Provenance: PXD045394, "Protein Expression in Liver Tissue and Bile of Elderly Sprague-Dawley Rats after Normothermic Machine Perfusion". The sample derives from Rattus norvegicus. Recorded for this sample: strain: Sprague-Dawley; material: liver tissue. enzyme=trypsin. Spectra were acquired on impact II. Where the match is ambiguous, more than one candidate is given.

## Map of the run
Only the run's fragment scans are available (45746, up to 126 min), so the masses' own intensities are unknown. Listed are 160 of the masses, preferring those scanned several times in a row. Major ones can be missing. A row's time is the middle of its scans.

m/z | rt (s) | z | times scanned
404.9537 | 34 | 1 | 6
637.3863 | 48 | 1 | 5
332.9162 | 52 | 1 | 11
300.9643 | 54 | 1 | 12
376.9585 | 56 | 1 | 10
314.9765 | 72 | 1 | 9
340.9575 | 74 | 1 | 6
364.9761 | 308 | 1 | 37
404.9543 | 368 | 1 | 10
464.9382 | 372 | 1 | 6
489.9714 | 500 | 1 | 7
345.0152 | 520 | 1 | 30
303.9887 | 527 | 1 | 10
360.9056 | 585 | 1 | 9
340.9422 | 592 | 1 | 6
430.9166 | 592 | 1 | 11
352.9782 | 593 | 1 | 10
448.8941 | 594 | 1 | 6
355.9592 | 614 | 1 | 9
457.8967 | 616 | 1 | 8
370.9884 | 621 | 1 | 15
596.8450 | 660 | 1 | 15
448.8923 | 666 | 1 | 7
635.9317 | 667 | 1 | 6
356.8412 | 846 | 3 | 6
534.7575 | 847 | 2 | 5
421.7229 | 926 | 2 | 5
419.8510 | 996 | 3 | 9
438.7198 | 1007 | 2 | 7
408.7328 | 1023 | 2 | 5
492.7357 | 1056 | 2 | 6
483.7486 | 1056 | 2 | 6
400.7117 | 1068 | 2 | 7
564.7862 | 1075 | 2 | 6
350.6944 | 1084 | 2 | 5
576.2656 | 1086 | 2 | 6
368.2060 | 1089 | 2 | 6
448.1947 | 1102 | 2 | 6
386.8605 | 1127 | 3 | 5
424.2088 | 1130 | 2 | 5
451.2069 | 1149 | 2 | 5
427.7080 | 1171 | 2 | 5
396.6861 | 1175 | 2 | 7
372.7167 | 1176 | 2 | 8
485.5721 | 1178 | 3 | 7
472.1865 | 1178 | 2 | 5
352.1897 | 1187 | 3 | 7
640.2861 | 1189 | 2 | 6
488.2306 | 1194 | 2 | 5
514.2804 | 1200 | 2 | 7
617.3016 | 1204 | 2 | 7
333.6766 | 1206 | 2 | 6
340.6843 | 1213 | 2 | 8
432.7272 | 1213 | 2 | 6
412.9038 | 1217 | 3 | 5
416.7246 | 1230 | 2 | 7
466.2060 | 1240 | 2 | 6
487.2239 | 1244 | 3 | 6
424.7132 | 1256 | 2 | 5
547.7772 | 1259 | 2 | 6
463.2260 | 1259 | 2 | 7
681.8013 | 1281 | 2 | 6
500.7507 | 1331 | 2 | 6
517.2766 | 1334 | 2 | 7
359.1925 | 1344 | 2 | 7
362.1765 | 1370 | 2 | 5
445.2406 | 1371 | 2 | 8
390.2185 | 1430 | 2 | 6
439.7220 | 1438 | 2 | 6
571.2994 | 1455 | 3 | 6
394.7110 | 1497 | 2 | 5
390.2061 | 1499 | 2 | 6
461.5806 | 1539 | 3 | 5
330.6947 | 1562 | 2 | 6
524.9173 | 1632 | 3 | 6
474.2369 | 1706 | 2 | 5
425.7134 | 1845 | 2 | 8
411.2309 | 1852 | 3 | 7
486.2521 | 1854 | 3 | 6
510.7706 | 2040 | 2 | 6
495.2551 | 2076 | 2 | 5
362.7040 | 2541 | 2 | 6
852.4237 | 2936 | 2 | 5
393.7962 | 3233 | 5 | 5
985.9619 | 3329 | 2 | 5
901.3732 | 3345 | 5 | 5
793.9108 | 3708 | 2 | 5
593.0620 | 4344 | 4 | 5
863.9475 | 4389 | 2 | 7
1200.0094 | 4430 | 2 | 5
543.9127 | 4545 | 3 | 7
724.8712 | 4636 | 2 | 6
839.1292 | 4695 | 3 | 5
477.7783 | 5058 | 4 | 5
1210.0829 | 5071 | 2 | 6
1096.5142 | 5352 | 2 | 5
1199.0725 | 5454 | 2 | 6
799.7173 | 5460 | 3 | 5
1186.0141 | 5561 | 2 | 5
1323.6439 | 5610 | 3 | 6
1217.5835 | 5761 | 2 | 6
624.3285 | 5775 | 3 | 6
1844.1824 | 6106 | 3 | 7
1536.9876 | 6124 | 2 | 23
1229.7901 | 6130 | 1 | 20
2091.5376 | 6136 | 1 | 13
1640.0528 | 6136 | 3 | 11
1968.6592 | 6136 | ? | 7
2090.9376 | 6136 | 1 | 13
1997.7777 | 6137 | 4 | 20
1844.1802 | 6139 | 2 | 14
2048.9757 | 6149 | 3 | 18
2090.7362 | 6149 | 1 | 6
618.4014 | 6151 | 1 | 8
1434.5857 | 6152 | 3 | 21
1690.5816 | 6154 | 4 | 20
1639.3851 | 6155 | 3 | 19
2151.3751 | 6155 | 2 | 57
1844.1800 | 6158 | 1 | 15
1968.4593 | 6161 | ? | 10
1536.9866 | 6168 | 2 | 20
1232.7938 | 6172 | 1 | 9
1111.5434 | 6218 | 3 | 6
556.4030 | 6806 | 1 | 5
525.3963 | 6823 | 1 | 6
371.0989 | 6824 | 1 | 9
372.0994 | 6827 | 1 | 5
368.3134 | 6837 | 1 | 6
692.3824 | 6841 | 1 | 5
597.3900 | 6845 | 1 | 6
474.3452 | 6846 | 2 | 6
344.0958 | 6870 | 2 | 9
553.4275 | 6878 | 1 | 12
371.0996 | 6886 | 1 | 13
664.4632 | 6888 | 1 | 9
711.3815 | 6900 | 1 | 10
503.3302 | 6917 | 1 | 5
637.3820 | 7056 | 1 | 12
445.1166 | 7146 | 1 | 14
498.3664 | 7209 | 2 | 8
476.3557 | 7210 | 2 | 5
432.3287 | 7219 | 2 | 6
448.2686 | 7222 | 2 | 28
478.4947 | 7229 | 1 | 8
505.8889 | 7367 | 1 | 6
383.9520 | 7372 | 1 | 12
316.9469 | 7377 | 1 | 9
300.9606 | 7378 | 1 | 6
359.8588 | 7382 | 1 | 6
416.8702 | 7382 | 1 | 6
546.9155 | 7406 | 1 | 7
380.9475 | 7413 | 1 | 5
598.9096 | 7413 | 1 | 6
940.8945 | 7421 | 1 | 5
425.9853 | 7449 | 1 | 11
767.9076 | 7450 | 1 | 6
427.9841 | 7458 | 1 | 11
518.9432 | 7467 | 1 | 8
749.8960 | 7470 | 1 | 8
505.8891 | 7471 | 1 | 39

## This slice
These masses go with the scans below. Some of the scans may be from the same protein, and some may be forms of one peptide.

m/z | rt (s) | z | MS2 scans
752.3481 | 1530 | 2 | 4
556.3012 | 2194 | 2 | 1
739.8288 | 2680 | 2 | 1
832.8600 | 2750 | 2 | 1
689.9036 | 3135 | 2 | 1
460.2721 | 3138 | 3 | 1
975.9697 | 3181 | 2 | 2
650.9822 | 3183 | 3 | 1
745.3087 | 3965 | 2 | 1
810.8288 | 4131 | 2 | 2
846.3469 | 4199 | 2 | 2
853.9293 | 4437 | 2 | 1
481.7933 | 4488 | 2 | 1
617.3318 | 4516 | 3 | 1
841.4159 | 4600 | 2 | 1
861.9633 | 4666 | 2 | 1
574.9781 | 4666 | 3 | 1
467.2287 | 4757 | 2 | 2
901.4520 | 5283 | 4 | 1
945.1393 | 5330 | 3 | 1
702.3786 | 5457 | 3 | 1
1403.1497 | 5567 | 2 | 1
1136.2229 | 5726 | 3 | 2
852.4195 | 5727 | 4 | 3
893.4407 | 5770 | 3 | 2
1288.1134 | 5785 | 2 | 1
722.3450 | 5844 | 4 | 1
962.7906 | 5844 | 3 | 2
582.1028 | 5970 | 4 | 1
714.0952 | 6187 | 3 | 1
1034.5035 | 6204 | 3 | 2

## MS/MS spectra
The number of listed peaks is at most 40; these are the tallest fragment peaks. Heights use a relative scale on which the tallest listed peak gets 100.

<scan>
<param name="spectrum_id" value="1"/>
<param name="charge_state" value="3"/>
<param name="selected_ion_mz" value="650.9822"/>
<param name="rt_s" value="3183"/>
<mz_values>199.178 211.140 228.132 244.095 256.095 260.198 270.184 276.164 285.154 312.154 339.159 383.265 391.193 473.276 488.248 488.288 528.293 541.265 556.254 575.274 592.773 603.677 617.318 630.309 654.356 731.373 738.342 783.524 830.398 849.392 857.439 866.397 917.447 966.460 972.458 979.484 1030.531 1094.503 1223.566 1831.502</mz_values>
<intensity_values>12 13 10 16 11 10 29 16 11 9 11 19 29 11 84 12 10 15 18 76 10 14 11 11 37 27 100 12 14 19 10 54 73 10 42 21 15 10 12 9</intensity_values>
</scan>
Rank 1: AAIGDTTVQDIQYSPDTR (99%)
From: Phenazine biosynthesis-like domain-containing protein (Pbld, Q68G31)
Matched peaks: 228.132 internal VQ, 276.164 y2, 391.193 y3, 488.248 y4, 575.274 y5, 630.309 b7, 738.342 y6, 857.439 b9, 866.397 y7, 972.458 b10, 979.484 y8, 1094.503 y9

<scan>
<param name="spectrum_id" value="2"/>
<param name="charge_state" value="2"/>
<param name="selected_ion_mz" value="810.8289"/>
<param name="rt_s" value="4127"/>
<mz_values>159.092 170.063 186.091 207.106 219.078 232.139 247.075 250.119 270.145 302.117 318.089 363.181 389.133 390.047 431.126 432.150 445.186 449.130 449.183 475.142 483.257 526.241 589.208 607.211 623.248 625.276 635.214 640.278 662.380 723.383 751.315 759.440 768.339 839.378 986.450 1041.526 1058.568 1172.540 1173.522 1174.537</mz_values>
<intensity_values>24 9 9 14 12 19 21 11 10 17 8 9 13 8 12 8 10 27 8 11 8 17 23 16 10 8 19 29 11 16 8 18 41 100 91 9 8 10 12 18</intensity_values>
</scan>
Rank 1: MDSDWFAQNYMGR (99%)
From: Trifunctional enzyme subunit beta, mitochondrial (Hadhb, Q60587)
Matched peaks: 159.092 imm(W), 219.078 a2, 232.139 y2, 247.075 b2, 318.089 internal DSD, 363.181 y3, 431.126 b4-H2O, 449.130 b4, 526.241 y4, 607.211 a5, 623.248 y5-NH3, 635.214 b5, 640.278 y5, 751.315 y6-NH3, 768.339 y6, 839.378 y7, 986.450 y8, 1172.540 y9

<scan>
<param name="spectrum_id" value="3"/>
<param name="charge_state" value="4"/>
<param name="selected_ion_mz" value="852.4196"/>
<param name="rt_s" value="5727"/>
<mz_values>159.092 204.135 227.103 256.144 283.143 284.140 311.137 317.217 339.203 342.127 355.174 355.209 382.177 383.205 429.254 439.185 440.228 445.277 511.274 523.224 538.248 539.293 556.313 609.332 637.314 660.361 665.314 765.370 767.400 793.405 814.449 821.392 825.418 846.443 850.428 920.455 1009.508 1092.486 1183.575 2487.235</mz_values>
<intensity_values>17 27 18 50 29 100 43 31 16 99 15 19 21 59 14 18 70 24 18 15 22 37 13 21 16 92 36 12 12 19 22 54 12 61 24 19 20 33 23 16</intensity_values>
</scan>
Rank 1: YFAPWVGVPEDPVTGSAHTVLSSYWSQQLGK (90%)
From: Phenazine biosynthesis-like domain-containing protein (Pbld, Q68G31)
Matched peaks: 159.092 imm(W), 204.135 y2, 227.103 internal PE, 256.144 internal PW-CO, 283.143 a2, 284.140 internal PW, 311.137 b2, 317.217 y3, 342.127 internal PED, 355.174 internal APW, 382.177 b3, 383.205 internal PWV, 440.228 internal PWVG, 445.277 y4, 538.248 internal PEDPV, 539.293 internal PWVGV, 556.313 y5-NH3, 637.314 a5, 660.361 y6, 665.314 b5, 793.405 a7, 821.392 b7, 846.443 y7, 920.455 b8, 1009.508 y8, 1183.575 y10, 2487.235 y23

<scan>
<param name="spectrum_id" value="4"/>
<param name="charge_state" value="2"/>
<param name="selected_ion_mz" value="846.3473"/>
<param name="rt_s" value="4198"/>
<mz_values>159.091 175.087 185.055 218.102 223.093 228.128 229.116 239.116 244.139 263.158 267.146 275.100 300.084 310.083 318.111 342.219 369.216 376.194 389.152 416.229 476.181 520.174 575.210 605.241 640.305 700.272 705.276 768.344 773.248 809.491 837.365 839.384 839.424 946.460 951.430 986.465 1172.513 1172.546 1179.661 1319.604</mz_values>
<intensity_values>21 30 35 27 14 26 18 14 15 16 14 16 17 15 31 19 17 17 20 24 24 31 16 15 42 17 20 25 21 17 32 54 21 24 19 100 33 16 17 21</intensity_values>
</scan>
Compared with scan 2, the neutral mass is about 71.04 Da heavier. Recurring here: that scan's y6, y7, y8 and y9. Shifted by that mass: that scan's b2 to 318.111 (b3 here), b4 to 520.174 (b5 here).
Rank 1: AMDSDWFAQNYMGR (90%)
From: Trifunctional enzyme subunit beta, mitochondrial (Hadhb, Q60587)
Matched peaks: 159.091 imm(W), 175.087 a2, 318.111 b3, 520.174 b5, 768.344 y6, 839.384 y7, 986.465 y8, 1172.546 y9

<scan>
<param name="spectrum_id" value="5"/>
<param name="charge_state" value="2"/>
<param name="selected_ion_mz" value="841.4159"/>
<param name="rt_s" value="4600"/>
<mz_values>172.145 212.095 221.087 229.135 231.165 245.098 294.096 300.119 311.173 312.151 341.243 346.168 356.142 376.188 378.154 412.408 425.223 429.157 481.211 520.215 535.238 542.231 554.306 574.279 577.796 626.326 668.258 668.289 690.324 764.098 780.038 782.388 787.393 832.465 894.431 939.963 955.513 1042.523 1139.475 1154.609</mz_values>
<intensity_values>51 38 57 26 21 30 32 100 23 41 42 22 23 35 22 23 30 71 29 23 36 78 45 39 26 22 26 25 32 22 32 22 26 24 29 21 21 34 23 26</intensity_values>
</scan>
Rank 1: VPSDELFLIDEYGGK (60%)
From: Cadherin-17 (Cdh17, P55281), if the peptide is right
Matched peaks: 668.289 y6, 1154.609 y10

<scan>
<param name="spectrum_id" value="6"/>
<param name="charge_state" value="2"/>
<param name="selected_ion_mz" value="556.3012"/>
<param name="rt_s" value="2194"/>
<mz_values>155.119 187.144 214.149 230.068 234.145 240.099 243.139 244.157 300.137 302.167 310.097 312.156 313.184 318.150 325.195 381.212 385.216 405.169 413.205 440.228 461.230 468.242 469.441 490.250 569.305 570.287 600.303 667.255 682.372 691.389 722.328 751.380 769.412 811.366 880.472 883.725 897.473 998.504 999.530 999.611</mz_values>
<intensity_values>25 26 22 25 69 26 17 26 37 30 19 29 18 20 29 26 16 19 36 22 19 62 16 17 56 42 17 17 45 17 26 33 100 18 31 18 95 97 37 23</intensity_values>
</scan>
Rank 1: ITQSLTSFSK (99%)
From: Cytochrome P450 2C6 (Cyp2c6, P05178)
Matched peaks: 187.144 a2, 234.145 y2, 302.167 internal SLT, 381.212 y3, 413.205 b4-NH3, 440.228 y8-H2O 2+, 468.242 y4, 682.372 y6, 769.412 y7, 897.473 y8, 998.504 y9

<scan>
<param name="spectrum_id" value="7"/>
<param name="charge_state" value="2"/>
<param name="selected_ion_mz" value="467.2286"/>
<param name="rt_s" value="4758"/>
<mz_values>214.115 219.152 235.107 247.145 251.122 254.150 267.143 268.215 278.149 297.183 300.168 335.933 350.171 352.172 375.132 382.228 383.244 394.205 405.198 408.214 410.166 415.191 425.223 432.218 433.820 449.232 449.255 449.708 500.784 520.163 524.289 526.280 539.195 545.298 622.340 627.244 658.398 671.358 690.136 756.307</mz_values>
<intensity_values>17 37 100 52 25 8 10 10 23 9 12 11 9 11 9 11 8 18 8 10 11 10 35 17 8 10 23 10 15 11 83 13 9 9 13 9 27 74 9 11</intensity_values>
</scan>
Rank 1: DFFVFMK (98%)
From: Solute carrier organic anion transporter family member 1A4 (Slco1a4, O35913)
Matched peaks: 235.107 a2, 247.145 internal FV, 278.149 y2, 410.166 b3, 425.223 y3, 524.289 y4, 671.358 y5

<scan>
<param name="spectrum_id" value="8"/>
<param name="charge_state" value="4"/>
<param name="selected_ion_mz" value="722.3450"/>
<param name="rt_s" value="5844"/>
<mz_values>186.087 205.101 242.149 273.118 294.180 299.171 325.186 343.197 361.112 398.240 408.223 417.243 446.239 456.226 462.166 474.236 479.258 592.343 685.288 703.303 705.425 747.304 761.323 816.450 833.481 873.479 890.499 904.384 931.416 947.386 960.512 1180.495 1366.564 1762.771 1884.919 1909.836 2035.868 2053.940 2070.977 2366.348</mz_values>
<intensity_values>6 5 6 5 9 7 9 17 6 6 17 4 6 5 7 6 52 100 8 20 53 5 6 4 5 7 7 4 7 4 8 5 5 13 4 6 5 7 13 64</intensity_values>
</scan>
Rank 1: AGLTMNDIDAFEFHEAFSGQILANFK (99%)
From: Trifunctional enzyme subunit beta, mitochondrial (Hadhb, Q60587)
Matched peaks: 186.087 internal GQ, 242.149 b3, 273.118 internal SGQ, 294.180 y2, 299.171 internal GQI, 325.186 b4-H2O, 343.197 b4, 408.223 y3, 417.243 y7 2+, 446.239 a5, 456.226 b5-H2O, 462.166 internal TMND, 474.236 b5, 479.258 y4, 592.343 y5, 685.288 b7-H2O, 703.303 b7, 705.425 y6, 816.450 y7-NH3, 833.481 y7, 873.479 y8-NH3, 890.499 y8, 931.416 b9, 960.512 y9-NH3, 1762.771 b16, 1884.919 y16, 1909.836 b17, 2035.868 b19-H2O, 2053.940 y18-NH3, 2070.977 y18

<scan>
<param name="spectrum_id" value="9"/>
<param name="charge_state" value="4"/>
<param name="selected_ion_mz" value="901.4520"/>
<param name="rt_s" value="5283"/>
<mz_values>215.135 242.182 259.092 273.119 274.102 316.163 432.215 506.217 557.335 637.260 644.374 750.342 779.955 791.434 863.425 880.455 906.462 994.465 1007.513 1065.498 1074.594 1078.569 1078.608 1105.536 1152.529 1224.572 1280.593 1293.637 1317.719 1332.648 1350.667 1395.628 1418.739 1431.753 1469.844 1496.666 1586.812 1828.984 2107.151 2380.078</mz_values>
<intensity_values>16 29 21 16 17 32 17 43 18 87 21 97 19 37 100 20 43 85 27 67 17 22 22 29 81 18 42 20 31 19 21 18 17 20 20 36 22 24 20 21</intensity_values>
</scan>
Rank 1: LKPAFIKPYGTVTAANSSFLTDGASAMLIMSEDR (90%)
From: Trifunctional enzyme subunit beta, mitochondrial (Hadhb, Q60587)
Matched peaks: 242.182 b2, 273.119 y2-NH3, 274.102 internal TDG, 316.163 internal PAF, 432.215 y7 2+, 506.217 y4, 557.335 b5, 637.260 y5, 750.342 y6, 779.955 b15 2+, 863.425 y7, 994.465 y8, 1065.498 y9, 1152.529 y10, 1280.593 y12, 1395.628 y13, 1418.739 b28-NH3 2+, 1469.844 b14-H2O, 1496.666 y14, 1828.984 b18-H2O, 2107.151 b20

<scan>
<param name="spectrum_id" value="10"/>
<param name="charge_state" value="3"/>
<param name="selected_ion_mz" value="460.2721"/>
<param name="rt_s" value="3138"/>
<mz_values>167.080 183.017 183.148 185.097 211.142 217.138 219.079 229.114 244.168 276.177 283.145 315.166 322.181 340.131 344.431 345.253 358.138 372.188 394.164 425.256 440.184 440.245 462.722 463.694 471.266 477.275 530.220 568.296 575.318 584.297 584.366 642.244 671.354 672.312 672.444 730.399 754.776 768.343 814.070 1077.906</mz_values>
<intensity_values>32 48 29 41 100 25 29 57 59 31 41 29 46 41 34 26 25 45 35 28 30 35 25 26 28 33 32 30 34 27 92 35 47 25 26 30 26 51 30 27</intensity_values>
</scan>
Rank 1: GAVSPVGVQPILNK (60%)
From: Haptoglobin (Hp, P06866), if the peptide is right
Matched peaks: 244.168 y4 2+, 315.166 b4, 584.366 y5

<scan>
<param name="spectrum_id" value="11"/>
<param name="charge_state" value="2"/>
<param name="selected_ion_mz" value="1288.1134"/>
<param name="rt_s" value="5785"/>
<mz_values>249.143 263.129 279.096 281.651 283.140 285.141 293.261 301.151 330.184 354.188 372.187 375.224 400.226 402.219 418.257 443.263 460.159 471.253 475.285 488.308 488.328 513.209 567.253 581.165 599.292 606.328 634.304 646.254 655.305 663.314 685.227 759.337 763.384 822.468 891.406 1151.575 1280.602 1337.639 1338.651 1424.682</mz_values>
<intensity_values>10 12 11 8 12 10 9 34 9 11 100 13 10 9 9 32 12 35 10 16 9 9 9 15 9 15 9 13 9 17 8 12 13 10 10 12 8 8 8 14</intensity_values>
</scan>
Rank 1: ATQAVYQFELSGEDGGTWFLDLK (90%)
From: Hydroxysteroid dehydrogenase-like protein 2 (Hsdl2, Q4V8F9)
Matched peaks: 283.140 b3-H2O, 301.151 b3, 372.187 b4, 375.224 y3, 443.263 a5, 471.253 b5, 488.308 y4, 1151.575 b10, 1337.639 y12, 1338.651 y12 isotope, 1424.682 b13

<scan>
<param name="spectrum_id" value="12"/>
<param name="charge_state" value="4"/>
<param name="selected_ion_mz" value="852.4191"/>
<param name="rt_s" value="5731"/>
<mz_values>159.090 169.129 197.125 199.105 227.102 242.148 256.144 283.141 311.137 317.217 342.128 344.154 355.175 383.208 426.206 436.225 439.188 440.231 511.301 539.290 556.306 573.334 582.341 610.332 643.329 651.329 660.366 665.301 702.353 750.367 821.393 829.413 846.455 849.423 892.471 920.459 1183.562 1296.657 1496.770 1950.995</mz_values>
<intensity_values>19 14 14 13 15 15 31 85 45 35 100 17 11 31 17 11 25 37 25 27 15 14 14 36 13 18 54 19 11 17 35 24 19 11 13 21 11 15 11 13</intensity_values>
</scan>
Same precursor as scan 3 and at about the same time. Recurring here: scan 3's b2, b5, b7, b8, y3, y6, y7 and y10.
Rank 1: YFAPWVGVPEDPVTGSAHTVLSSYWSQQLGK (90%)
From: Phenazine biosynthesis-like domain-containing protein (Pbld, Q68G31)
Matched peaks: 159.090 imm(W), 199.105 internal PE-CO, 227.102 internal PE, 242.148 internal QL, 283.141 a2, 311.137 b2, 317.217 y3, 342.128 internal PED, 344.154 internal SQQ, 355.175 internal APW, 383.208 internal PWV, 440.231 internal PWVG, 556.306 y5-NH3, 573.334 y5, 643.329 y6-NH3, 660.366 y6, 665.301 b5, 821.393 b7, 829.413 y7-NH3, 846.455 y7, 892.471 a8, 920.459 b8, 1183.562 y10, 1296.657 y11, 1496.770 y13

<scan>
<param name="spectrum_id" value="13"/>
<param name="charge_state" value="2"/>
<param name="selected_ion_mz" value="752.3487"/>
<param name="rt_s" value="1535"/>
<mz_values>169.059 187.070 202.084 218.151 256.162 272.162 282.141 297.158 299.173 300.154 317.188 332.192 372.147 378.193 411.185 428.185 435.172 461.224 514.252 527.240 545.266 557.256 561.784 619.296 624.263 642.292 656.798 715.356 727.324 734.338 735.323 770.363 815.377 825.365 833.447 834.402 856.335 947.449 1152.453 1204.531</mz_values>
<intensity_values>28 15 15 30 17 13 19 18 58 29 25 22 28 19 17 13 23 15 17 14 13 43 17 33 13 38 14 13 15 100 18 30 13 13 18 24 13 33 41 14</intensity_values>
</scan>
Rank 1: EGLQENVDGTENAK (99%)
From: Solute carrier organic anion transporter family member 1A4 (Slco1a4, O35913) (or a close relative)
Matched peaks: 169.059 b2-H2O, 187.070 b2, 218.151 y2, 272.162 a3, 282.141 b3-H2O, 299.173 internal GLQ, 300.154 b3, 332.192 y3, 372.147 internal QEN, 411.185 b4-NH3, 545.266 y5-NH3, 557.256 b5, 619.296 y6, 734.338 y7, 770.363 b7, 815.377 y8-H2O, 947.449 y9, 1204.531 y11

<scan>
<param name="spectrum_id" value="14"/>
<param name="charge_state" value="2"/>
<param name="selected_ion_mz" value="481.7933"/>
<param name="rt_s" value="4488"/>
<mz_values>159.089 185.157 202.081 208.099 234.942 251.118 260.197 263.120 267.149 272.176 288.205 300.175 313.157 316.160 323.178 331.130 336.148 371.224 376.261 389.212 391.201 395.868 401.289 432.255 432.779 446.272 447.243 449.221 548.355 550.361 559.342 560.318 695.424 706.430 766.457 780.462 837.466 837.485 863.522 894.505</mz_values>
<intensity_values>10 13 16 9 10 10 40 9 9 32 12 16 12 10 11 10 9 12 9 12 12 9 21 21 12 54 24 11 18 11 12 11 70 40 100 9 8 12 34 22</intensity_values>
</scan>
Rank 1: VPAFFILR (99%)
From: Solute carrier organic anion transporter family member 1A4 (Slco1a4, O35913)
Matched peaks: 288.205 y2, 401.289 y3, 432.255 y7 2+, 548.355 y4, 695.424 y5, 766.457 y6, 863.522 y7

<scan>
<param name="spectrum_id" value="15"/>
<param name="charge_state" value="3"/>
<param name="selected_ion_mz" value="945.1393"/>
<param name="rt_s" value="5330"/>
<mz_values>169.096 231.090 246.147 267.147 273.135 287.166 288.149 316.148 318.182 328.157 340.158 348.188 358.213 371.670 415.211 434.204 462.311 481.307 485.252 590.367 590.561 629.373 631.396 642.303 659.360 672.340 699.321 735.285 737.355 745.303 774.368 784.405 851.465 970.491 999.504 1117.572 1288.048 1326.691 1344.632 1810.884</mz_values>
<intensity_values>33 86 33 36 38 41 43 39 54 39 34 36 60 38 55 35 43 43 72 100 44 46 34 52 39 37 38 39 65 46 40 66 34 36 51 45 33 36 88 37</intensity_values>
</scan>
Rank 1: RAEDGIVLDFPLYPTFPQDFHEVK (90%)
From: Phenazine biosynthesis-like domain-containing protein (Pbld, Q68G31)
Matched peaks: 340.158 b3-NH3, 485.252 b9 2+, 659.360 y5, 774.368 y6, 999.504 y8, 1326.691 b12, 1344.632 y11

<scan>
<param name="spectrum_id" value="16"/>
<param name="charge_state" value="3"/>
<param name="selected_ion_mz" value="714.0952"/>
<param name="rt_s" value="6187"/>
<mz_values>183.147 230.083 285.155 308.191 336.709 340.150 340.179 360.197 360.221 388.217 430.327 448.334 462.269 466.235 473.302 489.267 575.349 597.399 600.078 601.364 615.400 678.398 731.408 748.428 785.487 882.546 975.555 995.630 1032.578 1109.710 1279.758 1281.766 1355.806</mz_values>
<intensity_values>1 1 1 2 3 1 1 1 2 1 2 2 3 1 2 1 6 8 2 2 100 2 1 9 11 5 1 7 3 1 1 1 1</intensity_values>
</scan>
Rank 1: LPPGPIPLPIIGNIFQLNVK (99%)
From: Cytochrome P450 2C6 (Cyp2c6, P05178)
Matched peaks: 183.147 a2, 285.155 internal IGN, 308.191 b3, 360.221 y3, 462.269 b5, 473.302 y4, 575.349 b6, 601.364 y5, 678.398 y12 2+, 731.408 y6-NH3, 748.428 y6, 785.487 b8, 882.546 b9, 975.555 y8, 995.630 b10, 1032.578 y9, 1279.758 b13, 1355.806 y12

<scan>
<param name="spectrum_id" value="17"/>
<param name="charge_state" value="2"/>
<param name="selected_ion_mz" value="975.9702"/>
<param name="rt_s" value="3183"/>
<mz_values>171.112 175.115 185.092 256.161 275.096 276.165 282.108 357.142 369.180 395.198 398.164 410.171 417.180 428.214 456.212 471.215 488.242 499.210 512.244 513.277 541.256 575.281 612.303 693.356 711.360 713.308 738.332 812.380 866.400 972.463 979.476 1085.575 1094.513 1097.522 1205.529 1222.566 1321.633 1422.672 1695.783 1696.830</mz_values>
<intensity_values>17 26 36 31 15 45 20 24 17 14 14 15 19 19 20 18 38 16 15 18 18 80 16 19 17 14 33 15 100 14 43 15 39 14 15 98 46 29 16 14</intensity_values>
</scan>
Same neutral mass as scan 1, in a different charge state and at about the same time. Shared peaks include that scan's b10, y2, y4, y5, y6, y7, y8 and y9.
Rank 1: AAIGDTTVQDIQYSPDTR (99%)
From: Phenazine biosynthesis-like domain-containing protein (Pbld, Q68G31)
Matched peaks: 171.112 internal IG, 185.092 internal SP, 256.161 b3, 276.165 y2, 428.214 b5, 471.215 y4-NH3, 488.242 y4, 575.281 y5, 612.303 b7-H2O, 711.360 b8-H2O, 738.332 y6, 866.400 y7, 972.463 b10, 979.476 y8, 1094.513 y9, 1205.529 y10-NH3, 1222.566 y10, 1321.633 y11, 1422.672 y12, 1695.783 y15

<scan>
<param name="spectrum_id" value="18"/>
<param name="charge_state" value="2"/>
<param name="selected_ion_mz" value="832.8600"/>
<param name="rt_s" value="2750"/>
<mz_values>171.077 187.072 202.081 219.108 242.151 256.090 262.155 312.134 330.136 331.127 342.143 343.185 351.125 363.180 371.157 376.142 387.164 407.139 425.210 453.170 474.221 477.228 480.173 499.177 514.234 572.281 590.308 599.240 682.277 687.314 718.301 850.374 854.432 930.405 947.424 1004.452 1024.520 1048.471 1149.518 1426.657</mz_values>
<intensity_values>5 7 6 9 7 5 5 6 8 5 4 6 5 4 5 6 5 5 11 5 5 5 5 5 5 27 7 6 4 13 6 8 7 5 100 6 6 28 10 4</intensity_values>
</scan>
Rank 1: GESGGQTTPYDFYSR (99%)
From: Phenazine biosynthesis-like domain-containing protein (Pbld, Q68G31)
Matched peaks: 187.072 b2, 202.081 internal SGG, 256.090 b3-H2O, 262.155 y2, 331.127 b4, 425.210 y3, 474.221 y7 2+, 499.177 b6-NH3, 572.281 y4, 599.240 b7-H2O, 687.314 y5, 718.301 b8, 850.374 y6, 930.405 y7-NH3, 947.424 y7, 1048.471 y8, 1149.518 y9

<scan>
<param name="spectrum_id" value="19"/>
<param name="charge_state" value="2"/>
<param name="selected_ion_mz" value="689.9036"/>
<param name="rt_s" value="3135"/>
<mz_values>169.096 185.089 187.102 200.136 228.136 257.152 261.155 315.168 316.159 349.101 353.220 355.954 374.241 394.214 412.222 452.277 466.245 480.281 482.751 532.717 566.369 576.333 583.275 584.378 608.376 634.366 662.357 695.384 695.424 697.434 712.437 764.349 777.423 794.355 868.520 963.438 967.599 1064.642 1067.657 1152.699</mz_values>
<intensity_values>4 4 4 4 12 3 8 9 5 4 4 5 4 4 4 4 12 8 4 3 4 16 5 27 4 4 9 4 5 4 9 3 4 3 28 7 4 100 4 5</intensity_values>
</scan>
Rank 1: GAVSPVGVQPILNK (99%)
From: Haptoglobin (Hp, P06866)
Matched peaks: 200.136 a3, 228.136 b3, 261.155 y2, 315.168 b4, 353.220 internal PVGV, 374.241 y3, 394.214 b5-H2O, 412.222 b5, 576.333 y11 2+, 584.378 y5, 712.437 y6, 777.423 b9-H2O, 868.520 y8, 967.599 y9, 1064.642 y10

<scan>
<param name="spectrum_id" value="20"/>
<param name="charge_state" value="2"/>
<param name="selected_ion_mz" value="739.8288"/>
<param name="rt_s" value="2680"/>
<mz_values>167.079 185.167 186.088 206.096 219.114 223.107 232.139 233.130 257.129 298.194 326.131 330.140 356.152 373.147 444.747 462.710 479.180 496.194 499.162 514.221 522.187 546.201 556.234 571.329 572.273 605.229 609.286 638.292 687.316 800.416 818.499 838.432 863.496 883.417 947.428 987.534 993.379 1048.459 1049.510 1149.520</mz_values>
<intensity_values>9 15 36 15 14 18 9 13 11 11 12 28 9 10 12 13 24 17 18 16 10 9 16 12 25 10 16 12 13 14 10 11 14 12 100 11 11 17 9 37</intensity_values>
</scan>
Compared with scan 18, the neutral mass is about 186.06 Da lighter. Recurring here: that scan's y4, y5, y7, y8 and y9.
Rank 1: SGGQTTPYDFYSR (90%)
From: Phenazine biosynthesis-like domain-containing protein (Pbld, Q68G31)
Matched peaks: 330.140 b4, 514.221 b6-H2O, 572.273 y4, 687.316 y5, 947.428 y7, 1048.459 y8, 1149.520 y9

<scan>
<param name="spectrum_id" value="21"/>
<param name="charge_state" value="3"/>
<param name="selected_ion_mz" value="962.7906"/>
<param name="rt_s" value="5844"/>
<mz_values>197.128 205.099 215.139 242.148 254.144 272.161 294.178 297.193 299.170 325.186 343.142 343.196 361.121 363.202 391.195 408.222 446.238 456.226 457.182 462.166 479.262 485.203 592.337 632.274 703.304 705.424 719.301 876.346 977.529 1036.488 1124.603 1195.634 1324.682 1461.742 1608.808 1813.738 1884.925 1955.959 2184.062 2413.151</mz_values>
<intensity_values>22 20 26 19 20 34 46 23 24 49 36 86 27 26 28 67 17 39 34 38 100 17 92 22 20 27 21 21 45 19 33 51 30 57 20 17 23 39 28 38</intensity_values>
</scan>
Same neutral mass as scan 8, at another charge and at about the same time. Shared peaks include scan 8's b4, b7, y2, y3, y4, y5, y6 and y16.
Rank 1: AGLTMNDIDAFEFHEAFSGQILANFK (99%)
From: Trifunctional enzyme subunit beta, mitochondrial (Hadhb, Q60587)
Matched peaks: 197.128 internal LT-H2O, 215.139 internal LT, 242.148 b3, 272.161 internal GLT, 294.178 y2, 299.170 internal GQI, 325.186 b4-H2O, 343.196 b4, 391.195 y3-NH3, 408.222 y3, 446.238 internal LANF, 456.226 b5-H2O, 462.166 internal TMND, 479.262 y4, 592.337 y5, 703.304 b7, 705.424 y6, 977.529 y9, 1124.603 y10, 1195.634 y11, 1324.682 y12, 1461.742 y13, 1608.808 y14, 1884.925 y16, 1955.959 y17, 2184.062 y19, 2413.151 y21

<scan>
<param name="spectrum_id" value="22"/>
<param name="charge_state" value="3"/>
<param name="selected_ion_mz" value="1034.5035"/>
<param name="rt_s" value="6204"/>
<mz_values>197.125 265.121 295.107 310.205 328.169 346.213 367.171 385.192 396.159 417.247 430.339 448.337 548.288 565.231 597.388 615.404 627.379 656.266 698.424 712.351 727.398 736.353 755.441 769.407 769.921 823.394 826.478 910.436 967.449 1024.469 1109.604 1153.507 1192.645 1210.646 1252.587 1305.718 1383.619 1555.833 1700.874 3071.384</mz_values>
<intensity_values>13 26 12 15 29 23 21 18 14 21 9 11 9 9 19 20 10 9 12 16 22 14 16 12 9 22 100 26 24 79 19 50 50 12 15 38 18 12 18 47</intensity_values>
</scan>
Rank 1: VPLIGFAGAPWTLMTYMVEGGSSSTMAQAK (98%)
From: Uroporphyrinogen decarboxylase (Urod, A0A9K3Y7K6)
Matched peaks: 197.125 b2, 295.107 internal YM, 346.213 y3, 396.159 internal MTY, 417.247 y4, 548.288 y5, 627.379 b6, 698.424 b7, 736.353 y7, 755.441 b8, 823.394 y8, 826.478 b9, 910.436 y9, 967.449 y10, 1024.469 y11, 1109.604 b11, 1153.507 y12, 1192.645 b12-H2O, 1210.646 b12, 1252.587 y13, 1305.718 b13-H2O, 1383.619 y14, 1555.833 b15, 1700.874 b16-H2O

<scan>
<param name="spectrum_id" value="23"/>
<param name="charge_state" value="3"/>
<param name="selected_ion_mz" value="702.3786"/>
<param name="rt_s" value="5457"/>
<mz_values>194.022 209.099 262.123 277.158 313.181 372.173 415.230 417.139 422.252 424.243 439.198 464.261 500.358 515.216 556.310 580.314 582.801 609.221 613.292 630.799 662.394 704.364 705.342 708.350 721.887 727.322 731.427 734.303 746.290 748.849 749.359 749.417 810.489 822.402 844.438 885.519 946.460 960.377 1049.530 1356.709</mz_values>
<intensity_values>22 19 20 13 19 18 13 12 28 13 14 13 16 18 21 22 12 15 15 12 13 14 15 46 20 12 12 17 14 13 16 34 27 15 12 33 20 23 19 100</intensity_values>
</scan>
Rank 1: AHILNLSPPLNLNPMWFK (90%)
From: Hydroxysteroid dehydrogenase-like protein 2 (Hsdl2, Q4V8F9)
Matched peaks: 277.158 y2-NH3, 415.230 b8-NH3 2+, 662.394 b6, 708.350 y5, 731.427 b7-H2O, 749.417 b7, 822.402 y6, 1049.530 y8, 1356.709 y11

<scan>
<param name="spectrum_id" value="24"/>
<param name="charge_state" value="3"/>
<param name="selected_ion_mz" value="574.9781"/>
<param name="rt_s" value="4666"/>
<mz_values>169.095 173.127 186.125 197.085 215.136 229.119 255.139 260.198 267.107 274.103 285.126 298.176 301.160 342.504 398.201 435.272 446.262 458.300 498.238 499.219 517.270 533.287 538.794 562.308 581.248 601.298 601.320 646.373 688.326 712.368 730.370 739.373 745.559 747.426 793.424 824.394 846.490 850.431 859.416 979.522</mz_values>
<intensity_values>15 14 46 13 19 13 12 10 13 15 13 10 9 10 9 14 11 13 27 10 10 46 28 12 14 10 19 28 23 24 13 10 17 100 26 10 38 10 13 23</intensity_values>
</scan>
Rank 1: NVNSTLTFVTLSGELK (90%)
From: Phenazine biosynthesis-like domain-containing protein (Pbld, Q68G31)
Matched peaks: 186.125 a2, 260.198 y2, 274.103 internal SGE, 446.262 y4, 498.238 b5-H2O, 499.219 b5-NH3, 533.287 y5, 538.794 y10-H2O 2+, 646.373 y6, 712.368 b7-H2O, 730.370 b7, 747.426 y7, 846.490 y8, 859.416 b8-H2O

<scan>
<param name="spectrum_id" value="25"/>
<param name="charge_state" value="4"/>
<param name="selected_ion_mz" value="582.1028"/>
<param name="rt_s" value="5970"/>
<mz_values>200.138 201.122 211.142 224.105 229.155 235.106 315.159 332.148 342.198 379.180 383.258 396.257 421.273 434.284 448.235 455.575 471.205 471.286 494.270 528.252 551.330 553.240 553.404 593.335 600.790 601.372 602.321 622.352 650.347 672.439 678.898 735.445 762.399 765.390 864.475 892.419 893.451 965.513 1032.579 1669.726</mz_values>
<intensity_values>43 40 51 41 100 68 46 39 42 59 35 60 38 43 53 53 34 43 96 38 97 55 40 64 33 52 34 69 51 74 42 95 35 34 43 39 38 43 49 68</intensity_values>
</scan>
Rank 1: GKLPPGPIPLPIIGNIFQLNVK (60%)
From: Cytochrome P450 2C6 (Cyp2c6, P05178), if the peptide is right
Matched peaks: 229.155 y2-NH3, 396.257 b4, 601.372 y5, 1032.579 y9

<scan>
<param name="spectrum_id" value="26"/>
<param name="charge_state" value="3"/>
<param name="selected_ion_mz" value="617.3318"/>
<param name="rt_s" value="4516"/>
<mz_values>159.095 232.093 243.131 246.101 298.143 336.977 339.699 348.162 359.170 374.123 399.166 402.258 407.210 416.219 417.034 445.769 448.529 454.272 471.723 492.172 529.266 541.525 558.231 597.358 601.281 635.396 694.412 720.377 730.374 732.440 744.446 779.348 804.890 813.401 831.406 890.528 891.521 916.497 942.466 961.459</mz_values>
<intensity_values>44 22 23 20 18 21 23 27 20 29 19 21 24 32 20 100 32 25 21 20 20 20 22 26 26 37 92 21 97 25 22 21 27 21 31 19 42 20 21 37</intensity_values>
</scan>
Rank 1: KPLDFETEPVTSIVFK (90%)
From: Cadherin-17 (Cdh17, P55281)
Matched peaks: 407.210 b7-H2O 2+, 416.219 b7 2+, 445.769 y8 2+, 454.272 b4, 471.723 b8-H2O 2+, 529.266 b9 2+, 597.358 internal PVTSIV, 694.412 y6, 720.377 b13-H2O 2+, 730.374 b6, 813.401 b7-H2O, 890.528 y8, 942.466 b8-H2O

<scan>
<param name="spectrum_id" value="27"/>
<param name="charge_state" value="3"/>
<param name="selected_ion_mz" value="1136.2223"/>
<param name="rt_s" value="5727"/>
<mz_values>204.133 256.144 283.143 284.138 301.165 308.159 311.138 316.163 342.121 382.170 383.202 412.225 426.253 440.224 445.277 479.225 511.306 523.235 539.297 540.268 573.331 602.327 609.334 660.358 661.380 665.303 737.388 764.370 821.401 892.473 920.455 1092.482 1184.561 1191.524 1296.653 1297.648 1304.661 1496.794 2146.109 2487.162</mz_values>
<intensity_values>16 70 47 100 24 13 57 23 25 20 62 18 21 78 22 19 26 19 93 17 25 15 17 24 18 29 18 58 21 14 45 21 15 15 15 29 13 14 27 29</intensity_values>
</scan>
Same neutral mass as scan 12, in a different charge state and at about the same time. Recurring here: scan 12's b2, b5, b7, b8, y5, y6, y11 and y13.
Rank 1: YFAPWVGVPEDPVTGSAHTVLSSYWSQQLGK (90%)
From: Phenazine biosynthesis-like domain-containing protein (Pbld, Q68G31)
Matched peaks: 204.133 y2, 283.143 a2, 311.138 b2, 316.163 internal FAP, 382.170 b3, 383.202 internal PWV, 440.224 internal PWVG, 445.277 y4, 479.225 b4, 539.297 internal PWVGV, 540.268 y9-NH3 2+, 573.331 y5, 660.358 y6, 665.303 b5, 764.370 b6, 821.401 b7, 920.455 b8, 1296.653 y11, 1496.794 y13, 2146.109 y20, 2487.162 y23

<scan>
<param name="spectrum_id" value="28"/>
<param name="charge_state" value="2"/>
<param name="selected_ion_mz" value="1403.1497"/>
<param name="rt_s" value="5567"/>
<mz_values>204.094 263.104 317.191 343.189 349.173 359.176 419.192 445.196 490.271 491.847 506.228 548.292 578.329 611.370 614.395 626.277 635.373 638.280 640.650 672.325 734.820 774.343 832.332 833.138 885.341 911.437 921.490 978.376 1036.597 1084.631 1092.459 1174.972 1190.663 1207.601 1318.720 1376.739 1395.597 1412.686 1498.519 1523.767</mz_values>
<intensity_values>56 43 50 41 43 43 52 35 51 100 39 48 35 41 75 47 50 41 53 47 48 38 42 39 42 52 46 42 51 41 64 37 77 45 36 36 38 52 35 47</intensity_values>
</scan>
Rank 1: PYGTVTAANSSFLTDGASAMLIMSEDR (55%)
From: Trifunctional enzyme subunit beta, mitochondrial (Hadhb, Q60587), if the peptide is right
Matched peaks: 419.192 b4, 506.228 y4, 672.325 b7-H2O, 1395.597 y13

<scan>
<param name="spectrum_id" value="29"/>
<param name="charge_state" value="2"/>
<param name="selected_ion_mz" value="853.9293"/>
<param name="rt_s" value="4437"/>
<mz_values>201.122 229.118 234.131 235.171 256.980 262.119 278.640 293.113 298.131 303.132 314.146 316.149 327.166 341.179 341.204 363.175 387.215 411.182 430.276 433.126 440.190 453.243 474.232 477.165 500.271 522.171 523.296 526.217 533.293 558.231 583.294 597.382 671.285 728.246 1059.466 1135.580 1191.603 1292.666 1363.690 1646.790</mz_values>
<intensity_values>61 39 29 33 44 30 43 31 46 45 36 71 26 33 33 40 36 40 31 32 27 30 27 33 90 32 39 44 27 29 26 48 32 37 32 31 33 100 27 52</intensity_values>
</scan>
Rank 1: IDSVTGDIFSTAPLDR (90%)
From: Cadherin-17 (Cdh17, P55281)
Matched peaks: 201.122 a2, 229.118 b2, 316.149 b3, 1191.603 y11, 1292.666 y12

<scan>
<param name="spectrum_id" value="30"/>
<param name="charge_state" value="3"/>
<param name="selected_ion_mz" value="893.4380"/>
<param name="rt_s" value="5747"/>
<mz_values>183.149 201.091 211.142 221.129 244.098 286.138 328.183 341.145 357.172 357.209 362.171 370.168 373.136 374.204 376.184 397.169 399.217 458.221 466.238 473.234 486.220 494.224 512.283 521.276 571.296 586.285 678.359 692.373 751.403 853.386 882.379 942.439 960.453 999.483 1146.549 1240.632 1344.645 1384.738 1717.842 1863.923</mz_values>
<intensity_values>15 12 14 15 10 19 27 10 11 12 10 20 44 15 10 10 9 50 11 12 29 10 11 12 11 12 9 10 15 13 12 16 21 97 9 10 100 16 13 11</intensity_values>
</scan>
Rank 1: AEDGIVLDFPLYPTFPQDFHEVK as its M+1 isotope (90%)
From: Phenazine biosynthesis-like domain-containing protein (Pbld, Q68G31)
Matched peaks: 183.149 internal PL-CO, 201.091 b2, 211.142 internal PL, 286.138 internal DGI, 328.183 internal VLD, 341.145 internal PQD, 357.209 y3-H2O, 362.171 internal YPT, 373.136 b4, 374.204 internal PLY, 376.184 internal LDF, 458.221 a5, 473.234 internal LDFP, 486.220 b5, 512.283 y4, 521.276 internal FPLY, 942.439 b9-H2O, 960.453 b9, 999.483 y8, 1146.549 y9, 1344.645 y11, 1717.842 y14

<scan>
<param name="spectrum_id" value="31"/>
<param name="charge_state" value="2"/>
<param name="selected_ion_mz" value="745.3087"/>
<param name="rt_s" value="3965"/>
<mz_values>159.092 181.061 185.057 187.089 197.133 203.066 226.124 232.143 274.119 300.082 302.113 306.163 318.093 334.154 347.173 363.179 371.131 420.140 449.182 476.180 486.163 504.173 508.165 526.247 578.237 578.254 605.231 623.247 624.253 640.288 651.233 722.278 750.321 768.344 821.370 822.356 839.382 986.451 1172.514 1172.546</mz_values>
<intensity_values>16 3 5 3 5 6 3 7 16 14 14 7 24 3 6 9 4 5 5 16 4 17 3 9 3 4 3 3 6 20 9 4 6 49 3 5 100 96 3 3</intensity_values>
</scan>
Against scan 2, this peptide measures about 131.04 Da lighter. Recurring here: scan 2's y2, y3, y4, y5, y6, y7 and y8. Moved by the same mass: that scan's b4 to 318.093 (b3 here), b5 to 504.173 (b4 here).
Rank 1: DSDWFAQNYMGR (99%)
From: Trifunctional enzyme subunit beta, mitochondrial (Hadhb, Q60587)
Matched peaks: 159.092 imm(W), 185.057 b2-H2O, 203.066 b2, 232.143 y2, 274.119 internal DW-CO, 300.082 b3-H2O, 302.113 internal DW, 318.093 b3, 334.154 internal WF, 347.173 internal FAQ, 363.179 y3, 449.182 internal DWF, 476.180 a4, 486.163 b4-H2O, 504.173 b4, 526.247 y4, 578.254 y9-NH3 2+, 623.247 a5, 640.288 y5, 651.233 b5, 722.278 b6, 768.344 y6, 822.356 y7-NH3, 839.382 y7, 986.451 y8

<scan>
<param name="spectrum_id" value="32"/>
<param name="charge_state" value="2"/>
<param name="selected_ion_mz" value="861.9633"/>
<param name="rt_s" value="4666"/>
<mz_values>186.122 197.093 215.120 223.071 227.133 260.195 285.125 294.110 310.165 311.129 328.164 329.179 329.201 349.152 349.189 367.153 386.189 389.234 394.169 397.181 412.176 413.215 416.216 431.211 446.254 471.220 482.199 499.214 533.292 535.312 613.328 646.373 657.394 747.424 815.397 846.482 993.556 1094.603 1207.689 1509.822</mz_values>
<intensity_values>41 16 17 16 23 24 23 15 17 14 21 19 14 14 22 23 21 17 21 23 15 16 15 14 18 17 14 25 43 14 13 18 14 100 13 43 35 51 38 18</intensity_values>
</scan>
Same neutral mass as scan 24, at another charge and at about the same time. The peaks in common include that scan's y2, y4, y5, y6, y7 and y8.
Rank 1: NVNSTLTFVTLSGELK (99%)
From: Phenazine biosynthesis-like domain-containing protein (Pbld, Q68G31)
Matched peaks: 186.122 a2, 197.093 b2-NH3, 260.195 y2, 311.129 b3-NH3, 328.164 b3, 389.234 y3, 397.181 b4-H2O, 446.254 y4, 499.214 b5-NH3, 533.292 y5, 646.373 y6, 747.424 y7, 846.482 y8, 993.556 y9, 1094.603 y10, 1207.689 y11, 1509.822 y14

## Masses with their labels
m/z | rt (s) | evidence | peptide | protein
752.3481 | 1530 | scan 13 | EGLQENVDGTENAK | Slco1a4 (or a close relative)
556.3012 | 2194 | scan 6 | ITQSLTSFSK | Cyp2c6
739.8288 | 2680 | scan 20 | SGGQTTPYDFYSR | Pbld
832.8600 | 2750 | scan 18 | GESGGQTTPYDFYSR | Pbld
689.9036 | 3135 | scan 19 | GAVSPVGVQPILNK | Hp
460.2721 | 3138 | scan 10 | GAVSPVGVQPILNK (uncertain) | Hp, if the peptide is right
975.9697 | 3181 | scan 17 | AAIGDTTVQDIQYSPDTR | Pbld
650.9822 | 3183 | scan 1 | AAIGDTTVQDIQYSPDTR | Pbld
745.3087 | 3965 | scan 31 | DSDWFAQNYMGR | Hadhb
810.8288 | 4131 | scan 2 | MDSDWFAQNYMGR | Hadhb
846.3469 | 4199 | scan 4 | AMDSDWFAQNYMGR | Hadhb
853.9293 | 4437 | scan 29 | IDSVTGDIFSTAPLDR | Cdh17
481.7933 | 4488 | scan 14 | VPAFFILR | Slco1a4
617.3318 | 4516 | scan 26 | KPLDFETEPVTSIVFK | Cdh17
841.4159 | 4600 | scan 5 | VPSDELFLIDEYGGK (uncertain) | Cdh17, if the peptide is right
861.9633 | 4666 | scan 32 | NVNSTLTFVTLSGELK | Pbld
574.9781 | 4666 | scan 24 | NVNSTLTFVTLSGELK | Pbld
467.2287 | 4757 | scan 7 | DFFVFMK | Slco1a4
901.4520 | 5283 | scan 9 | LKPAFIKPYGTVTAANSSFLTDGASAMLIMSEDR | Hadhb
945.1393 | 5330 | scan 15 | RAEDGIVLDFPLYPTFPQDFHEVK | Pbld
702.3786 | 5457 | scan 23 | AHILNLSPPLNLNPMWFK | Hsdl2
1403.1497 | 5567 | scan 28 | PYGTVTAANSSFLTDGASAMLIMSEDR (uncertain) | Hadhb, if the peptide is right
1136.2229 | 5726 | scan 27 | YFAPWVGVPEDPVTGSAHTVLSSYWSQQLGK | Pbld
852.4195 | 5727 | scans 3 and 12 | YFAPWVGVPEDPVTGSAHTVLSSYWSQQLGK | Pbld
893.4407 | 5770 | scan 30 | AEDGIVLDFPLYPTFPQDFHEVK as its M+1 isotope | Pbld
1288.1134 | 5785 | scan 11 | ATQAVYQFELSGEDGGTWFLDLK | Hsdl2
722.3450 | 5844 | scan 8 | AGLTMNDIDAFEFHEAFSGQILANFK | Hadhb
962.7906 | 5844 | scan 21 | AGLTMNDIDAFEFHEAFSGQILANFK | Hadhb
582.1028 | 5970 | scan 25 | GKLPPGPIPLPIIGNIFQLNVK (uncertain) | Cyp2c6, if the peptide is right
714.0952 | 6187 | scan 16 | LPPGPIPLPIIGNIFQLNVK | Cyp2c6
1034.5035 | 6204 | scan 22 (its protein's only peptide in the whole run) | VPLIGFAGAPWTLMTYMVEGGSSSTMAQAK | Urod (rests on one peptide)

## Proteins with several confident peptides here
- Scans 1, 3, 12, 15, 17, 18, 20, 24, 27, 30 and 32: 7 peptides of Phenazine biosynthesis-like domain-containing protein (Pbld, Q68G31). These scans cover residues 96-111, 114-137, 142-159 and 202-247 of its 288 residues.
- Scans 2, 4, 8, 9, 21 and 31: 5 peptides of Trifunctional enzyme subunit beta, mitochondrial (Hadhb, Q60587). These scans cover residues 293-326 and 367-406 of its 475 residues. Scan 28 may belong here too.
- Scans 6 and 16: 2 peptides of Cytochrome P450 2C6 (Cyp2c6, P05178). These scans cover residues 29-48 and 50-59 of its 490 residues. Scan 25 may belong here too.
- Scans 7, 13 and 14: 3 peptides of Solute carrier organic anion transporter family member 1A4 (Slco1a4, O35913). These scans cover residues 272-285, 303-309 and 613-620 of its 661 residues. 1 of the peptides could also come from a close relative.
- Scans 11 and 23: 2 peptides of Hydroxysteroid dehydrogenase-like protein 2 (Hsdl2, Q4V8F9). These scans cover residues 146-163 and 434-456 of its 524 residues.
- Scans 26 and 29: 2 peptides of Cadherin-17 (Cdh17, P55281). These scans cover residues 516-531 and 611-626 of its 827 residues. Scan 5 may belong here too.